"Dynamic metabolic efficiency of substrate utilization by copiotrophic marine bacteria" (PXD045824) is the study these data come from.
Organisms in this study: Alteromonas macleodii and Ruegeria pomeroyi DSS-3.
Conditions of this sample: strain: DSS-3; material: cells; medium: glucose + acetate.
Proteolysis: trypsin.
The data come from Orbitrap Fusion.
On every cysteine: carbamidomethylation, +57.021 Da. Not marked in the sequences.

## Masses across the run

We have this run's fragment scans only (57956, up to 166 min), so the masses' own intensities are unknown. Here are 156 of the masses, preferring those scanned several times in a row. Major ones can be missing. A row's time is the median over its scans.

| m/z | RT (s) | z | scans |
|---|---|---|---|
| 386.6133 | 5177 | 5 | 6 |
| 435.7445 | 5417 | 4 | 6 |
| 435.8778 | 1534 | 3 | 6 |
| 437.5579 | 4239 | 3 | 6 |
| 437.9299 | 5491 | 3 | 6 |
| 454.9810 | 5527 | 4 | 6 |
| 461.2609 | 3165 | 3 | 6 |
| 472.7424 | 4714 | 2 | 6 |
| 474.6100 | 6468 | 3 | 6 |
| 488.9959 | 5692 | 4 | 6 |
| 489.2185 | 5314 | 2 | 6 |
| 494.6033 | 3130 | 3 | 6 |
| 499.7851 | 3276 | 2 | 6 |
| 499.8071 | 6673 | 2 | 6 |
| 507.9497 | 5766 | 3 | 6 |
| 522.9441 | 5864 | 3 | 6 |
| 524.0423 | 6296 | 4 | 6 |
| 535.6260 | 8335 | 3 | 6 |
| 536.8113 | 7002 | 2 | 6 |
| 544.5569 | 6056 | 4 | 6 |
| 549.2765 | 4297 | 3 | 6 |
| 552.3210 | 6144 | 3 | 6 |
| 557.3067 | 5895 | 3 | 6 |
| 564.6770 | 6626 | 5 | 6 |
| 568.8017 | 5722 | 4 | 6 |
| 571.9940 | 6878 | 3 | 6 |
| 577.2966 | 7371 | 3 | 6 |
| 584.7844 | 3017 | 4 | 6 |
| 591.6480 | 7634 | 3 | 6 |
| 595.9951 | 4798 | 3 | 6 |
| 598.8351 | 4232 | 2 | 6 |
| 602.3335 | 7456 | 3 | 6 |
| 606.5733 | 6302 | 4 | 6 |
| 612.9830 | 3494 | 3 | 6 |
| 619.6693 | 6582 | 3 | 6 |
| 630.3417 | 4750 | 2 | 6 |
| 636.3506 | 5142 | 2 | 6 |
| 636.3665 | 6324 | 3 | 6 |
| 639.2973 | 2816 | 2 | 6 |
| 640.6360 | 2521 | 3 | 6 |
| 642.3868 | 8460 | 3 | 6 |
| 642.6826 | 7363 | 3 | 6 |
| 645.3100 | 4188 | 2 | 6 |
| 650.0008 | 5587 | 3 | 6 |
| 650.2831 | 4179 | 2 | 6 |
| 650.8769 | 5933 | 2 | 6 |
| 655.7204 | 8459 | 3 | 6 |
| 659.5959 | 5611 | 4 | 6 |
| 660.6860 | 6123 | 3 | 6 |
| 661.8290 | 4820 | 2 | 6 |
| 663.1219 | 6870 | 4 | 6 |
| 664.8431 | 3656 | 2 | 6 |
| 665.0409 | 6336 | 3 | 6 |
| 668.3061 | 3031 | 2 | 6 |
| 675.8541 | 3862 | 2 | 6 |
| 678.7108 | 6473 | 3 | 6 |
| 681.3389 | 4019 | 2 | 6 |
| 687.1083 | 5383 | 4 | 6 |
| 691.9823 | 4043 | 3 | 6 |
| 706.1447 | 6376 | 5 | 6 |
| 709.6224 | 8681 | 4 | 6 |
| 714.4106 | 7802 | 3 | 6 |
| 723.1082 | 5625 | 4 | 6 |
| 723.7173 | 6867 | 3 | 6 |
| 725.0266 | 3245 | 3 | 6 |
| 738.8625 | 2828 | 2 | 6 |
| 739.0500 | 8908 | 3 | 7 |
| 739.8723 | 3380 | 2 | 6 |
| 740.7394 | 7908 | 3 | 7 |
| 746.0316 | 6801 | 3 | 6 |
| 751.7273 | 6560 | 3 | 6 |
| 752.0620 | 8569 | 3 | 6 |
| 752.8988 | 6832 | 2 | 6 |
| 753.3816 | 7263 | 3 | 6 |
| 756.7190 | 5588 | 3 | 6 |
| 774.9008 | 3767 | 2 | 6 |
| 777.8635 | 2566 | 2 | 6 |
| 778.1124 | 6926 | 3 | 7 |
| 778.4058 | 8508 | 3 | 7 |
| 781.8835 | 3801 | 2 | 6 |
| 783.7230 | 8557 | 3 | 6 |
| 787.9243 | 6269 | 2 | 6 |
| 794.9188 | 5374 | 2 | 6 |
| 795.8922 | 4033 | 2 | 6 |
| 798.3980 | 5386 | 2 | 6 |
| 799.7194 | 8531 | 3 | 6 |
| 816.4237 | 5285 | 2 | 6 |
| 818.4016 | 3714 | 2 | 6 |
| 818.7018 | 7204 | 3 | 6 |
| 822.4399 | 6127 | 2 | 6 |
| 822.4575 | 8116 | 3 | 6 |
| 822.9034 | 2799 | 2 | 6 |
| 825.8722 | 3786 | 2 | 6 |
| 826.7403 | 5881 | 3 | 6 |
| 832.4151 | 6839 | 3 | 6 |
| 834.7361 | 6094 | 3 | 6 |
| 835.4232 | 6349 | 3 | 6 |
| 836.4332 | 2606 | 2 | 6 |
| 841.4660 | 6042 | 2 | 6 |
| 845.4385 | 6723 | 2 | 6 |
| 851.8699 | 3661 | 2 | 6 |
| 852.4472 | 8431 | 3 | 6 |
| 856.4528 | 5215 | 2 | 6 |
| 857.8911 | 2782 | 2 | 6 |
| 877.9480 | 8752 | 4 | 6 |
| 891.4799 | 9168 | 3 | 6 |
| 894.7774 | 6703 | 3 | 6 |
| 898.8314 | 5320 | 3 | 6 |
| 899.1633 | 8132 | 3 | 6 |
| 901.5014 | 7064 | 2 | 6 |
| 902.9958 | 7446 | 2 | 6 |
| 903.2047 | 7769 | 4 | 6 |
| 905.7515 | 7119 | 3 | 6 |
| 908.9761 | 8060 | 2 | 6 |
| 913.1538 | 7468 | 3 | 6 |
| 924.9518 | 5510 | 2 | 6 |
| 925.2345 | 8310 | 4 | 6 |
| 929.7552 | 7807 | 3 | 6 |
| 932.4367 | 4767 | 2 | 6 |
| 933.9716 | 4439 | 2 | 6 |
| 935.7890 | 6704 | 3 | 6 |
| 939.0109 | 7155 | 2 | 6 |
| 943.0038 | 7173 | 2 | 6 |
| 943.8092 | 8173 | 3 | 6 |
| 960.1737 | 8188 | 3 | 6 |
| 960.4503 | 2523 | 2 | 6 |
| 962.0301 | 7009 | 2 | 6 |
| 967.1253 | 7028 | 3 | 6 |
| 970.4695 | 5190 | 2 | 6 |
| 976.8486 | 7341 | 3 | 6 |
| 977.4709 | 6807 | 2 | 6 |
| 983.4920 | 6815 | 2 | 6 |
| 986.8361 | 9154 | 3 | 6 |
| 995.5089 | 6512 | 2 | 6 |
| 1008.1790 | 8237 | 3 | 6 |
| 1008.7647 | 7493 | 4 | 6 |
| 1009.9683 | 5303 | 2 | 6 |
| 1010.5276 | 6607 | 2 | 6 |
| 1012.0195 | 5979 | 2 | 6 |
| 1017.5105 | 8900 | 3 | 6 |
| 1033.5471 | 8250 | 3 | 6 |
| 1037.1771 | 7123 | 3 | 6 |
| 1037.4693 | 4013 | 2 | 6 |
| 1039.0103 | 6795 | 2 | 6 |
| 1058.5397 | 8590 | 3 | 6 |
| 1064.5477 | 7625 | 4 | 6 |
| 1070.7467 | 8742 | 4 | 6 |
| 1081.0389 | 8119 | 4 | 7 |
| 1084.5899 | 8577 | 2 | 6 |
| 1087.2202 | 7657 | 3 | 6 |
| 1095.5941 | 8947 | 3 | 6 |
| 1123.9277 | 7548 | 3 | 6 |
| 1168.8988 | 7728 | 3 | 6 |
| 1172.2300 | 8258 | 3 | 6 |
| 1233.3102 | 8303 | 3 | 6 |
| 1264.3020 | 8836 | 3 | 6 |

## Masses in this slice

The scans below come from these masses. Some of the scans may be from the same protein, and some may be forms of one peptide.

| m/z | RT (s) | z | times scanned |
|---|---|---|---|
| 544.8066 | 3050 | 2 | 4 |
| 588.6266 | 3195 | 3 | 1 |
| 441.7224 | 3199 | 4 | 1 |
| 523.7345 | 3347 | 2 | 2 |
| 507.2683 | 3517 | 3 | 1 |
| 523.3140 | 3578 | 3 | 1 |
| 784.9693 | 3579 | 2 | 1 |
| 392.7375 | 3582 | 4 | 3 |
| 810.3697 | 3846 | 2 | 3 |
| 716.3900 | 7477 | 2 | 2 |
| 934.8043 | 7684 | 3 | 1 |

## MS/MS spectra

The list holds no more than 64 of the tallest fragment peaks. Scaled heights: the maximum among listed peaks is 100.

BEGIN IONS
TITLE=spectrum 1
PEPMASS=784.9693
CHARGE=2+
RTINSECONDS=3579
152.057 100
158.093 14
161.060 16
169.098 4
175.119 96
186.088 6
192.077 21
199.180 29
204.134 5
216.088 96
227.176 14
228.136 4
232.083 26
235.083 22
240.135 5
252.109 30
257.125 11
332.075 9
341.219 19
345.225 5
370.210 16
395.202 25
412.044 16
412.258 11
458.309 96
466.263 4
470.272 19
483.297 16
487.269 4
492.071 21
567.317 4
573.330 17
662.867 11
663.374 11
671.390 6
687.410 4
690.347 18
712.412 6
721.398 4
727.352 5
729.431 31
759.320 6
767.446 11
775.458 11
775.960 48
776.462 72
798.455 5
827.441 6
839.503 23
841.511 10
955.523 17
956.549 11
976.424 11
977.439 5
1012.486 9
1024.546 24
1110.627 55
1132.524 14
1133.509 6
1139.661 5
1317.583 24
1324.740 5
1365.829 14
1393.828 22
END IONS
Candidate: LINAAIKDRDIAVR isolated at M+1
Probability correct: 99%
Peak annotations: 158.093 [y1-NH3]; 175.119 [y1]; 186.088 [int(NA)]; 199.180 [a2]; 227.176 [b2]; 228.136 [int(IN)]; 257.125 [int(NAA)]; 341.219 [b3]; 345.225 [y3]; 370.210 [int(INAA)]; 412.258 [b4]; 458.309 [y4]; 466.263 [b5-NH3]; 483.297 [b5]; 573.330 [y5]; 662.867 [y12-NH3^2+]; 663.374 [y12-NH3^2+ iso1]; 671.390 [y12^2+]; 712.412 [y6-NH3]; 729.431 [y6]; 775.458 [p-H2O^2+]; 775.960 [p-NH3^2+]; 776.462 [p-NH3^2+ iso1]; 827.441 [y7-NH3]; 839.503 [b8]; 955.523 [y8-NH3]; 1110.627 [b10]; 1139.661 [y10-NH3]; 1324.740 [y12-NH3]; 1365.829 [a13]; 1393.828 [b13]

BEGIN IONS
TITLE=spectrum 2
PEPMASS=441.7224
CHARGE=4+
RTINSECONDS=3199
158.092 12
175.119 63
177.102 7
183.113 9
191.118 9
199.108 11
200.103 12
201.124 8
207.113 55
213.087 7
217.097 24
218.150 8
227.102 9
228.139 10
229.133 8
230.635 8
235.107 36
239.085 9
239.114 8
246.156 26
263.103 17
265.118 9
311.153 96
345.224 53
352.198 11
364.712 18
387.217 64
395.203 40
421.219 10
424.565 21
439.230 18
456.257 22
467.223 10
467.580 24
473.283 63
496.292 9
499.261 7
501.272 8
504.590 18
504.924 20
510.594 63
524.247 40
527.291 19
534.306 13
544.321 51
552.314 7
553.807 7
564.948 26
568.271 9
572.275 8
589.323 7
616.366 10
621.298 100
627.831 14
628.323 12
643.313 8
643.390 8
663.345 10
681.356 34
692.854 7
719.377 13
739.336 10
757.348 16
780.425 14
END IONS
Candidate: AYEEGGRLDLAERER
Probability correct: 99%
Peak annotations: 158.092 [y1-NH3]; 175.119 [y1]; 207.113 [a2]; 217.097 [b2-H2O]; 230.635 [y3^2+]; 235.107 [b2]; 387.217 [y6^2+]; 424.565 [y11^3+]; 467.580 [y12^3+]; 501.272 [y8^2+]; 510.594 [y13^3+]; 564.948 [y14^3+]; 572.275 [y4-NH3]; 627.831 [y11-NH3^2+]; 643.313 [y5-NH3]
Probable co-eluting peptide: LTHSIEVAQVAR, charge 3, m/z 441.92; its peaks: 246.156 [y2]; 345.224 [y3]; 352.198 [b3]; 439.230 [b4]; 473.283 [y4]; 544.321 [y5]; 552.314 [b5]; 643.390 [y6]; 681.356 [b6]; 780.425 [b7]

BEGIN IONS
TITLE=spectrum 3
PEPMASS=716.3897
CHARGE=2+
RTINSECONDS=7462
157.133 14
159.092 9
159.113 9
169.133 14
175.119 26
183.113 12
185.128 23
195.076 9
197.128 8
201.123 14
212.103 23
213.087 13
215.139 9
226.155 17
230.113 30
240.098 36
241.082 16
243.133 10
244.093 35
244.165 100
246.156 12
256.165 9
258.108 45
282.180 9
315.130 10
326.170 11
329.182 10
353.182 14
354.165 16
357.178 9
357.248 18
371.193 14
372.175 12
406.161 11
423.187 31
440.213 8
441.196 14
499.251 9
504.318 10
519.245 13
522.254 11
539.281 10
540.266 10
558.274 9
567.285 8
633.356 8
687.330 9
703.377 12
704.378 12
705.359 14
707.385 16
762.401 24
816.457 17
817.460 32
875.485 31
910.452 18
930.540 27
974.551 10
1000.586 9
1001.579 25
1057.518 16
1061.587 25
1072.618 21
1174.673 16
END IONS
Candidate: QEISVIEEFLPK
Probability correct: 99%
Peak annotations: 183.113 [int(IS-H2O)]; 201.123 [int(IS)]; 215.139 [int(EI-CO)]; 226.155 [y2-H2O]; 230.113 [a2]; 240.098 [b2-H2O]; 241.082 [b2-NH3]; 243.133 [int(EI)]; 244.165 [y2]; 258.108 [b2]; 353.182 [b3-H2O]; 354.165 [b3-NH3]; 357.248 [y3]; 371.193 [b3]; 372.175 [int(IEE)]; 406.161 [int(EEF)]; 440.213 [b4-H2O]; 441.196 [b4-NH3]; 504.318 [y4]; 519.245 [int(IEEF)]; 539.281 [b5-H2O]; 540.266 [b5-NH3]; 633.356 [y5]; 707.385 [p-H2O^2+]; 762.401 [y6]; 875.485 [y7]; 910.452 [b8-H2O]; 974.551 [y8]; 1057.518 [b9-H2O]; 1061.587 [y9]; 1174.673 [y10]

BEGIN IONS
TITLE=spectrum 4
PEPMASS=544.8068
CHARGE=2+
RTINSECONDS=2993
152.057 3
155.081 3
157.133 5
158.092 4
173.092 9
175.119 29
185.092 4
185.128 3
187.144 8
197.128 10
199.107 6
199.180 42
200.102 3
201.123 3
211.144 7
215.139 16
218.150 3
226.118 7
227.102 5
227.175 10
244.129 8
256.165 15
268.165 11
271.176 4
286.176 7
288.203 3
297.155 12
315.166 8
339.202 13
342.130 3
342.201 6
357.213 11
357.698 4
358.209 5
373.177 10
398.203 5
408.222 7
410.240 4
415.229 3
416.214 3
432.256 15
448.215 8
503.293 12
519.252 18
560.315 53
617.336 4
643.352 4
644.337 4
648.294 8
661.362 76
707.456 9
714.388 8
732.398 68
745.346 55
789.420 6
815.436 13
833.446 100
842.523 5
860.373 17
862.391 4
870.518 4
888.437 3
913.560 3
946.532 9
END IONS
Candidate: AAITATGAGSIR
Probability correct: 99%
Peak annotations: 155.081 [int(TA-H2O)]; 157.133 [int(AI-CO)]; 158.092 [y1-NH3]; 173.092 [int(TA)]; 175.119 [y1]; 185.128 [int(AI)]; 187.144 [int(IT-CO)]; 197.128 [int(IT-H2O)]; 201.123 [int(SI)]; 215.139 [int(IT)]; 256.165 [b3]; 268.165 [int(AIT-H2O)]; 271.176 [y2-NH3]; 286.176 [int(AIT)]; 288.203 [y2]; 339.202 [b4-H2O]; 357.213 [b4]; 357.698 [y8-H2O^2+]; 358.209 [y3-NH3]; 408.222 [y9-H2O^2+]; 410.240 [b5-H2O]; 415.229 [y4-NH3]; 432.256 [y4]; 503.293 [y5]; 560.315 [y6]; 643.352 [y7-H2O]; 644.337 [y7-NH3]; 661.362 [y7]; 732.398 [y8]; 815.436 [y9-H2O]; 833.446 [y9]; 946.532 [y10]
Probable co-eluting peptide: LIDPEAGTDR, charge 2, m/z 543.77; its peaks: 227.175 [b2]; 342.201 [b3]; 448.215 [y4]; 519.252 [y5]; 648.294 [y6]; 745.346 [y7]; 860.373 [y8]

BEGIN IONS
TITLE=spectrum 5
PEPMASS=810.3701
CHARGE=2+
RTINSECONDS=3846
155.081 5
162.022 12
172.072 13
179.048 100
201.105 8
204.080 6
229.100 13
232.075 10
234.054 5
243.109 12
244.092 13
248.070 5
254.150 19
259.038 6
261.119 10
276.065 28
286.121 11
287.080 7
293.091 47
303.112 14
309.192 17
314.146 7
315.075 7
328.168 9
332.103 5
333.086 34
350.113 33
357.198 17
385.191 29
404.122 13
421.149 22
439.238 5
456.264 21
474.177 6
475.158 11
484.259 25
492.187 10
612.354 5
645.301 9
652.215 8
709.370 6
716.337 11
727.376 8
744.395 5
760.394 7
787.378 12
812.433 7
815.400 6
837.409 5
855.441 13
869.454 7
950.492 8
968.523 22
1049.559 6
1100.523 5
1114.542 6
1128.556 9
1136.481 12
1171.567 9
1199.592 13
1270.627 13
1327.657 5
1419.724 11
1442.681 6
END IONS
Candidate: VGPMVKDQLCAAGNC
Probability correct: 99%
Peak annotations: 155.081 [int(GP)]; 172.072 [int(GN)]; 179.048 [y1]; 201.105 [int(PM-CO)]; 204.080 [int(CA-CO)]; 229.100 [int(PM)]; 232.075 [int(CA)]; 243.109 [int(AGN)]; 244.092 [int(DQ)]; 254.150 [b3]; 276.065 [y2-NH3]; 286.121 [int(GPM)]; 293.091 [y2]; 303.112 [int(CAA)]; 314.146 [int(AAGN)]; 328.168 [int(PMV)]; 332.103 [y3-H2O]; 333.086 [y3-NH3]; 350.113 [y3]; 357.198 [a4]; 385.191 [b4]; 404.122 [y4-NH3]; 421.149 [y4]; 456.264 [a5]; 475.158 [y5-NH3]; 484.259 [b5]; 492.187 [y5]; 612.354 [b6]; 652.215 [y6]; 709.370 [b7-H2O]; 727.376 [b7]; 855.441 [b8]; 968.523 [b9]; 1128.556 [b10]; 1136.481 [y10]; 1199.592 [b11]; 1270.627 [b12]; 1327.657 [b13]

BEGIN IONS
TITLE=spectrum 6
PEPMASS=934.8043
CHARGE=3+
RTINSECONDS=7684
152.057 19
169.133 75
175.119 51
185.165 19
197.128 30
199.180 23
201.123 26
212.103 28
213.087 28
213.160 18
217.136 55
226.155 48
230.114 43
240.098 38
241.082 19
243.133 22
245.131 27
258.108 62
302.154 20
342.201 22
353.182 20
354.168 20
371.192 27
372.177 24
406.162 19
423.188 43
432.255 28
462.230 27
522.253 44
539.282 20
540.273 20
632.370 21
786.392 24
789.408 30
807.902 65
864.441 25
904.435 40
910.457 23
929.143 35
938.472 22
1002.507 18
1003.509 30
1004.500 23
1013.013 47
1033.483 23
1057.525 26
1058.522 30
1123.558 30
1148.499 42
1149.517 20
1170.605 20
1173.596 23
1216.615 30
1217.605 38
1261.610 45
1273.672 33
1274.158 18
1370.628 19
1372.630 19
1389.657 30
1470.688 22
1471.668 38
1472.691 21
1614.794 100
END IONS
Against scan 3, this peptide measures about 1370.63 Da heavier. Shared peaks include that scan's b2 and b3. Shifted by that mass: that scan's y2 to 1614.794 (y14 here).
Candidate: QEISVIEEFLPKQLDEDEVESAVR
Probability correct: 99%
Peak annotations: 175.119 [y1]; 185.165 [int(VI-CO)]; 201.123 [int(IS)]; 213.160 [int(VI)]; 226.155 [int(PK)]; 230.114 [a2]; 240.098 [b2-H2O]; 241.082 [b2-NH3]; 243.133 [int(EI)]; 258.108 [b2]; 342.201 [int(VIE)]; 353.182 [b3-H2O]; 354.168 [b3-NH3]; 371.192 [b3]; 372.177 [int(IEE)]; 406.162 [int(EEF)]; 432.255 [y4]; 539.282 [b5-H2O]; 540.273 [b5-NH3]; 789.408 [y7]; 807.902 [y14^2+]; 864.441 [y15^2+]; 904.435 [y8]; 910.457 [b8-H2O]; 929.143 [p-NH3^3+]; 1002.507 [y17^2+]; 1033.483 [y9]; 1057.525 [b9-H2O]; 1058.522 [b9-H2O iso1]; 1123.558 [y19^2+]; 1148.499 [y10]; 1170.605 [b10-H2O]; 1216.615 [y21^2+]; 1372.630 [y12-NH3]; 1389.657 [y12]; 1614.794 [y14]

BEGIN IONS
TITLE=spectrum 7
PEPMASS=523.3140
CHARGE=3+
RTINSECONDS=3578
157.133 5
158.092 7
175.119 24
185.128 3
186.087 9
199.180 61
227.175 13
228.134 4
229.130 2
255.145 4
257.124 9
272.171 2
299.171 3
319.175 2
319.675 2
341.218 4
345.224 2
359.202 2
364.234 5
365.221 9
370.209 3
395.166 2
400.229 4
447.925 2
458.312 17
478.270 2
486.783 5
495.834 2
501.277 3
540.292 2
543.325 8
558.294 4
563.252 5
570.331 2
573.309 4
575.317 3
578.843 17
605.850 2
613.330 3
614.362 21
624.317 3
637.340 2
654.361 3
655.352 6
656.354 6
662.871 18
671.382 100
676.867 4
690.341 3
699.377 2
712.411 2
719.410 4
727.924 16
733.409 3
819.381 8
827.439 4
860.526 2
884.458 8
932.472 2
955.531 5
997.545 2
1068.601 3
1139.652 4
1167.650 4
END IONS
Candidate: LINAAIKDRDIAVR
Probability correct: 99%
Peak annotations: 157.133 [int(AI-CO)]; 158.092 [y1-NH3]; 175.119 [y1]; 185.128 [int(AI)]; 186.087 [int(NA)]; 199.180 [a2]; 227.175 [b2]; 228.134 [int(IN)]; 257.124 [int(NAA)]; 299.171 [int(INA)]; 341.218 [b3]; 345.224 [y3]; 365.221 [y6^2+]; 370.209 [int(INAA)]; 400.229 [int(KDR)]; 447.925 [y12^3+]; 458.312 [y4]; 478.270 [y8-NH3^2+]; 486.783 [y8^2+]; 543.325 [y9^2+]; 570.331 [y10-NH3^2+]; 578.843 [y10^2+]; 605.850 [y11-NH3^2+]; 614.362 [y11^2+]; 662.871 [y12-NH3^2+]; 671.382 [y12^2+]; 712.411 [y6-NH3]; 719.410 [y13-NH3^2+]; 727.924 [y13^2+]; 827.439 [y7-NH3]; 955.531 [y8-NH3]; 1139.652 [y10-NH3]
Probable co-eluting peptide: LLEDGTLER, charge 2, m/z 523.28; its peaks: 575.317 [y5]; 690.341 [y6]; 819.381 [y7]; 932.472 [y8]

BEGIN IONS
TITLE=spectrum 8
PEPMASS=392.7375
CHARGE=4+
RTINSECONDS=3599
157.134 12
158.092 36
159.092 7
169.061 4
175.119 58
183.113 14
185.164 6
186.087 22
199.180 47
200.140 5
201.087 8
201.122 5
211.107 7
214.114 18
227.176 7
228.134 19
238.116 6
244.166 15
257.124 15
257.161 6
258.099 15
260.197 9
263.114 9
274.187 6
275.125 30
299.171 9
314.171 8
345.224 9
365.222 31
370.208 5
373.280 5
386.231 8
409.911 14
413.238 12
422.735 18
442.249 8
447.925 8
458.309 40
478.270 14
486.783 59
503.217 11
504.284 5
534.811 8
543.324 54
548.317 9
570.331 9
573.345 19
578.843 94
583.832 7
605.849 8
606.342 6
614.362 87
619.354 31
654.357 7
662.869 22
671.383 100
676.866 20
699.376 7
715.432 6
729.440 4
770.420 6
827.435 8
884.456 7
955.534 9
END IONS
The same neutral mass as scan 7, at another charge and at about the same time. The peaks in common include that scan's y4, y6^2+, y8^2+, y9^2+, y10^2+, y11^2+, y12^2+ and y12^3+.
Candidate: LINAAIKDRDIAVR
Probability correct: 99%
Peak annotations: 158.092 [y1-NH3]; 175.119 [y1]; 186.087 [int(NA)]; 199.180 [a2]; 200.140 [int(IN-CO)]; 227.176 [b2]; 228.134 [int(IN)]; 257.124 [int(NAA)]; 257.161 [y2-NH3]; 274.187 [y2]; 299.171 [int(INA)]; 345.224 [y3]; 365.222 [y6^2+]; 370.208 [int(INAA)]; 386.231 [y10^3+]; 409.911 [y11^3+]; 422.735 [y7^2+]; 447.925 [y12^3+]; 458.309 [y4]; 478.270 [y8-NH3^2+]; 486.783 [y8^2+]; 534.811 [y9-NH3^2+]; 543.324 [y9^2+]; 570.331 [y10-NH3^2+]; 578.843 [y10^2+]; 605.849 [y11-NH3^2+]; 614.362 [y11^2+]; 662.869 [y12-NH3^2+]; 671.383 [y12^2+]; 729.440 [y6]; 827.435 [y7-NH3]; 955.534 [y8-NH3]

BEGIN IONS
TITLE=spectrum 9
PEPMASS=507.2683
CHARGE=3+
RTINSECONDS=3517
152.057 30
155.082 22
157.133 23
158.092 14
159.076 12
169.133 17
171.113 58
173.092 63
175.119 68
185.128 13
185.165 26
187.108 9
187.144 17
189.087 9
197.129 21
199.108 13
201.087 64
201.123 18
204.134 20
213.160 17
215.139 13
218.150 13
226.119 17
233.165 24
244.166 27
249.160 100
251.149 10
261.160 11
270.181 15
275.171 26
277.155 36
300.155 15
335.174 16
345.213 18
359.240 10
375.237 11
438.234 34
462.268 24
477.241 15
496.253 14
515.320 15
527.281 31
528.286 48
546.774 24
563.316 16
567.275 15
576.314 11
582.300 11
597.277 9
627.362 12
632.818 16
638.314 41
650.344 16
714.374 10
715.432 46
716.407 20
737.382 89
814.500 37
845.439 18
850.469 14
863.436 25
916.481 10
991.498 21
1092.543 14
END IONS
Compared with scan 4, this peptide measures about 431.18 Da heavier. Moved by the same mass: that scan's y4 to 863.436 (y8 here), y6 to 991.498 (y10 here), y7 to 1092.543 (y11 here).
Candidate: AAITATGAGSIRDMGK
Probability correct: 99%
Peak annotations: 187.108 [y2-NH3]; 204.134 [y2]; 335.174 [y3]; 496.253 [y10^2+]; 527.281 [b12-NH3^2+]; 546.774 [y11^2+]; 582.300 [y12^2+]; 632.818 [y13^2+]; 714.374 [b9]; 863.436 [y8]; 991.498 [y10]; 1092.543 [y11]

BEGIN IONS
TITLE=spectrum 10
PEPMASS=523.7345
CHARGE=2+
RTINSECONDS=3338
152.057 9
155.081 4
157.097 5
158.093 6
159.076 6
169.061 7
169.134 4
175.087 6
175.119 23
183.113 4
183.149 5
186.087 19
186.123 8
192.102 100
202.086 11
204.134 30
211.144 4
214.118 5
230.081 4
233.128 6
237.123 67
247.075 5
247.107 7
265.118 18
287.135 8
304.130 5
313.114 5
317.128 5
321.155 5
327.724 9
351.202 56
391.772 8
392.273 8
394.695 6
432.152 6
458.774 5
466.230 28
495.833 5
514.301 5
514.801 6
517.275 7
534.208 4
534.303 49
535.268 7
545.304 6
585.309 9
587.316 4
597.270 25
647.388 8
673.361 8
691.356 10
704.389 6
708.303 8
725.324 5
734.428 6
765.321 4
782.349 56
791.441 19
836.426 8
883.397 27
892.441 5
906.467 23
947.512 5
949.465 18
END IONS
Candidate: YTGQMDFGK
Probability correct: 99%
Peak annotations: 186.123 [y2-H2O]; 204.134 [y2]; 237.123 [a2]; 247.107 [b2-H2O]; 265.118 [b2]; 287.135 [int(TGQ)]; 304.130 [b3-H2O]; 317.128 [int(GQM)]; 351.202 [y3]; 432.152 [int(GQMD)]; 466.230 [y4]; 597.270 [y5]; 708.303 [y6-NH3]; 725.324 [y6]; 765.321 [y7-NH3]; 782.349 [y7]; 883.397 [y8]

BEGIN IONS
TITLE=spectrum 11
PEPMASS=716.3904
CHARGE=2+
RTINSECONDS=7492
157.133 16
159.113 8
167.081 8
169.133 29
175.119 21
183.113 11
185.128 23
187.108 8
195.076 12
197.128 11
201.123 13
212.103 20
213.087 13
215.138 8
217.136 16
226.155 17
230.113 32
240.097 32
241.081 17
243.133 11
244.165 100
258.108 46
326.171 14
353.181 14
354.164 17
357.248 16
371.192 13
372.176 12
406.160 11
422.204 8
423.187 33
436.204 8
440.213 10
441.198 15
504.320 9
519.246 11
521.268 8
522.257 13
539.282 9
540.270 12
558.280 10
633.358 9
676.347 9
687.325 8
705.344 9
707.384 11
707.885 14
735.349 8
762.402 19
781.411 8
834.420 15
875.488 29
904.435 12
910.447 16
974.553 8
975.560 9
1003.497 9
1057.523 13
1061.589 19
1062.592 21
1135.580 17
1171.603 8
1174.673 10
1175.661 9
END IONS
The same precursor as scan 3 and at about the same time. Shared peaks include that scan's y3, y4, y5, y6, y7, y8, y9 and y10.
Candidate: QEISVIEEFLPK
Probability correct: 99%
Peak annotations: 159.113 [int(SV-CO)]; 183.113 [int(IS-H2O)]; 187.108 [int(SV)]; 201.123 [int(IS)]; 215.138 [int(EI-CO)]; 226.155 [y2-H2O]; 230.113 [a2]; 240.097 [b2-H2O]; 241.081 [b2-NH3]; 243.133 [int(EI)]; 244.165 [y2]; 258.108 [b2]; 353.181 [b3-H2O]; 354.164 [b3-NH3]; 357.248 [y3]; 371.192 [b3]; 372.176 [int(IEE)]; 406.160 [int(EEF)]; 440.213 [b4-H2O]; 441.198 [b4-NH3]; 504.320 [y4]; 519.246 [int(IEEF)]; 539.282 [b5-H2O]; 540.270 [b5-NH3]; 633.358 [y5]; 707.384 [p-H2O^2+]; 707.885 [p-H2O^2+ iso1]; 762.402 [y6]; 781.411 [b7-H2O]; 875.488 [y7]; 910.447 [b8-H2O]; 974.553 [y8]; 975.560 [y8 iso1]; 1057.523 [b9-H2O]; 1061.589 [y9]; 1062.592 [y9 iso1]; 1174.673 [y10]

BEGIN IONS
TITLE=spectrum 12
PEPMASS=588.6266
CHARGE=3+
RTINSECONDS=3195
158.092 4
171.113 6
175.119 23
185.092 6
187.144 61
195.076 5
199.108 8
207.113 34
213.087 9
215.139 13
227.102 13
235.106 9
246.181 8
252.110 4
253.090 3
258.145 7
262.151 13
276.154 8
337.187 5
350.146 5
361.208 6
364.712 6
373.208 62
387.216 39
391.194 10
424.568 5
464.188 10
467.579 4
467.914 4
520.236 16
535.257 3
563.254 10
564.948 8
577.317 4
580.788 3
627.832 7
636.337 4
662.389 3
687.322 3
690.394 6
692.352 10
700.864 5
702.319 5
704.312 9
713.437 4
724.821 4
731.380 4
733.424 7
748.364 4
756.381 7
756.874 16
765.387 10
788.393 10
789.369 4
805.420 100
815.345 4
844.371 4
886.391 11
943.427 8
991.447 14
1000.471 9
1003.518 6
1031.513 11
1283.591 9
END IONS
Same neutral mass as scan 2, in a different charge state and at about the same time. The peaks in common include scan 2's b2, y1, y6^2+, y12^3+ and y14^3+.
Candidate: AYEEGGRLDLAERER
Probability correct: 90%
Peak annotations: 158.092 [y1-NH3]; 175.119 [y1]; 207.113 [a2]; 235.106 [b2]; 387.216 [y6^2+]; 467.579 [y12^3+]; 467.914 [y12^3+ iso1]; 564.948 [y14^3+]; 627.832 [y11-NH3^2+]; 636.337 [y11^2+]; 692.352 [y12-NH3^2+]; 700.864 [y12^2+]; 756.381 [y13-H2O^2+]; 756.874 [y13-NH3^2+]; 765.387 [y13^2+]; 991.447 [b9]

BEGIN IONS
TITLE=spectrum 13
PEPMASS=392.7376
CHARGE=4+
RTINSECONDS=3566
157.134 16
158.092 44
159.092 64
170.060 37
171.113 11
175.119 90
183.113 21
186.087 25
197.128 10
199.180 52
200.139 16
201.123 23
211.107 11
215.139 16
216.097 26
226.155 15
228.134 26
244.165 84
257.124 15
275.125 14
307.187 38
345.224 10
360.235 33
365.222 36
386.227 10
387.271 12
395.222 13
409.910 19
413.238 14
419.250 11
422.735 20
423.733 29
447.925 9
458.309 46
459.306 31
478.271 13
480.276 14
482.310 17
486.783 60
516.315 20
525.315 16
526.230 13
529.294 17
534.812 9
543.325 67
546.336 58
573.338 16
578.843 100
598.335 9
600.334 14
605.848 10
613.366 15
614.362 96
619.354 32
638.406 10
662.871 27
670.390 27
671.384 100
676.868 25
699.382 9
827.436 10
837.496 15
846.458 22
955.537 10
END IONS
Same precursor as scan 8. Recurring here: that scan's y8^2+, y9^2+, y10^2+, y10^3+, y11^2+, y11^3+, y12^2+ and y12^3+.
Candidate: LINAAIKDRDIAVR
Probability correct: 99%
Peak annotations: 158.092 [y1-NH3]; 171.113 [int(AV)]; 175.119 [y1]; 186.087 [int(NA)]; 199.180 [a2]; 200.139 [int(IN-CO)]; 228.134 [int(IN)]; 257.124 [int(NAA)]; 345.224 [y3]; 365.222 [y6^2+]; 386.227 [y10^3+]; 409.910 [y11^3+]; 422.735 [y7^2+]; 447.925 [y12^3+]; 458.309 [y4]; 478.271 [y8-NH3^2+]; 486.783 [y8^2+]; 534.812 [y9-NH3^2+]; 543.325 [y9^2+]; 573.338 [y5]; 578.843 [y10^2+]; 605.848 [y11-NH3^2+]; 614.362 [y11^2+]; 662.871 [y12-NH3^2+]; 671.384 [y12^2+]; 827.436 [y7-NH3]; 955.537 [y8-NH3]
Probable co-eluting peptide: TNLGGWSVGKR, charge 3, m/z 392.22; its peaks: 216.097 [b2]; 360.235 [y3]; 459.306 [y4]; 546.336 [y5]; 846.458 [y8]

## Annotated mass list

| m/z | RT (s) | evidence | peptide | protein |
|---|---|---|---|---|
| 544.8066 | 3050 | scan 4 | AAITATGAGSIR | GatB/YqeY domain protein (Q5LTN5) |
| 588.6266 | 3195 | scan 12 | AYEEGGRLDLAERER | GatB/YqeY domain protein (Q5LTN5) |
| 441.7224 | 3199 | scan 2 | AYEEGGRLDLAERER | GatB/YqeY domain protein (Q5LTN5) |
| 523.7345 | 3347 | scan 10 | YTGQMDFGK | GatB/YqeY domain protein (Q5LTN5) |
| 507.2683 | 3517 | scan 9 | AAITATGAGSIRDMGK | GatB/YqeY domain protein (Q5LTN5) |
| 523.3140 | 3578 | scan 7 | LINAAIKDRDIAVR | GatB/YqeY domain protein (Q5LTN5) |
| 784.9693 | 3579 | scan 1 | LINAAIKDRDIAVR isolated at M+1 | GatB/YqeY domain protein (Q5LTN5) |
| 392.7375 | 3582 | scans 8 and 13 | LINAAIKDRDIAVR | GatB/YqeY domain protein (Q5LTN5) |
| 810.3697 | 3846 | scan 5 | VGPMVKDQLCAAGNC | GatB/YqeY domain protein (Q5LTN5) |
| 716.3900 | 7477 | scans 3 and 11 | QEISVIEEFLPK | GatB/YqeY domain protein (Q5LTN5) |
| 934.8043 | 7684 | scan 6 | QEISVIEEFLPKQLDEDEVESAVR | GatB/YqeY domain protein (Q5LTN5) |

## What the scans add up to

- Scans 1, 2, 3, 4, 5, 6, 7, 8, 9, 10, 11, 12 and 13: 8 peptides of GatB/YqeY domain protein (SPO1378, Q5LTN5). These scans cover residues 28-41, 73-127 and 136-159 of its 159 residues.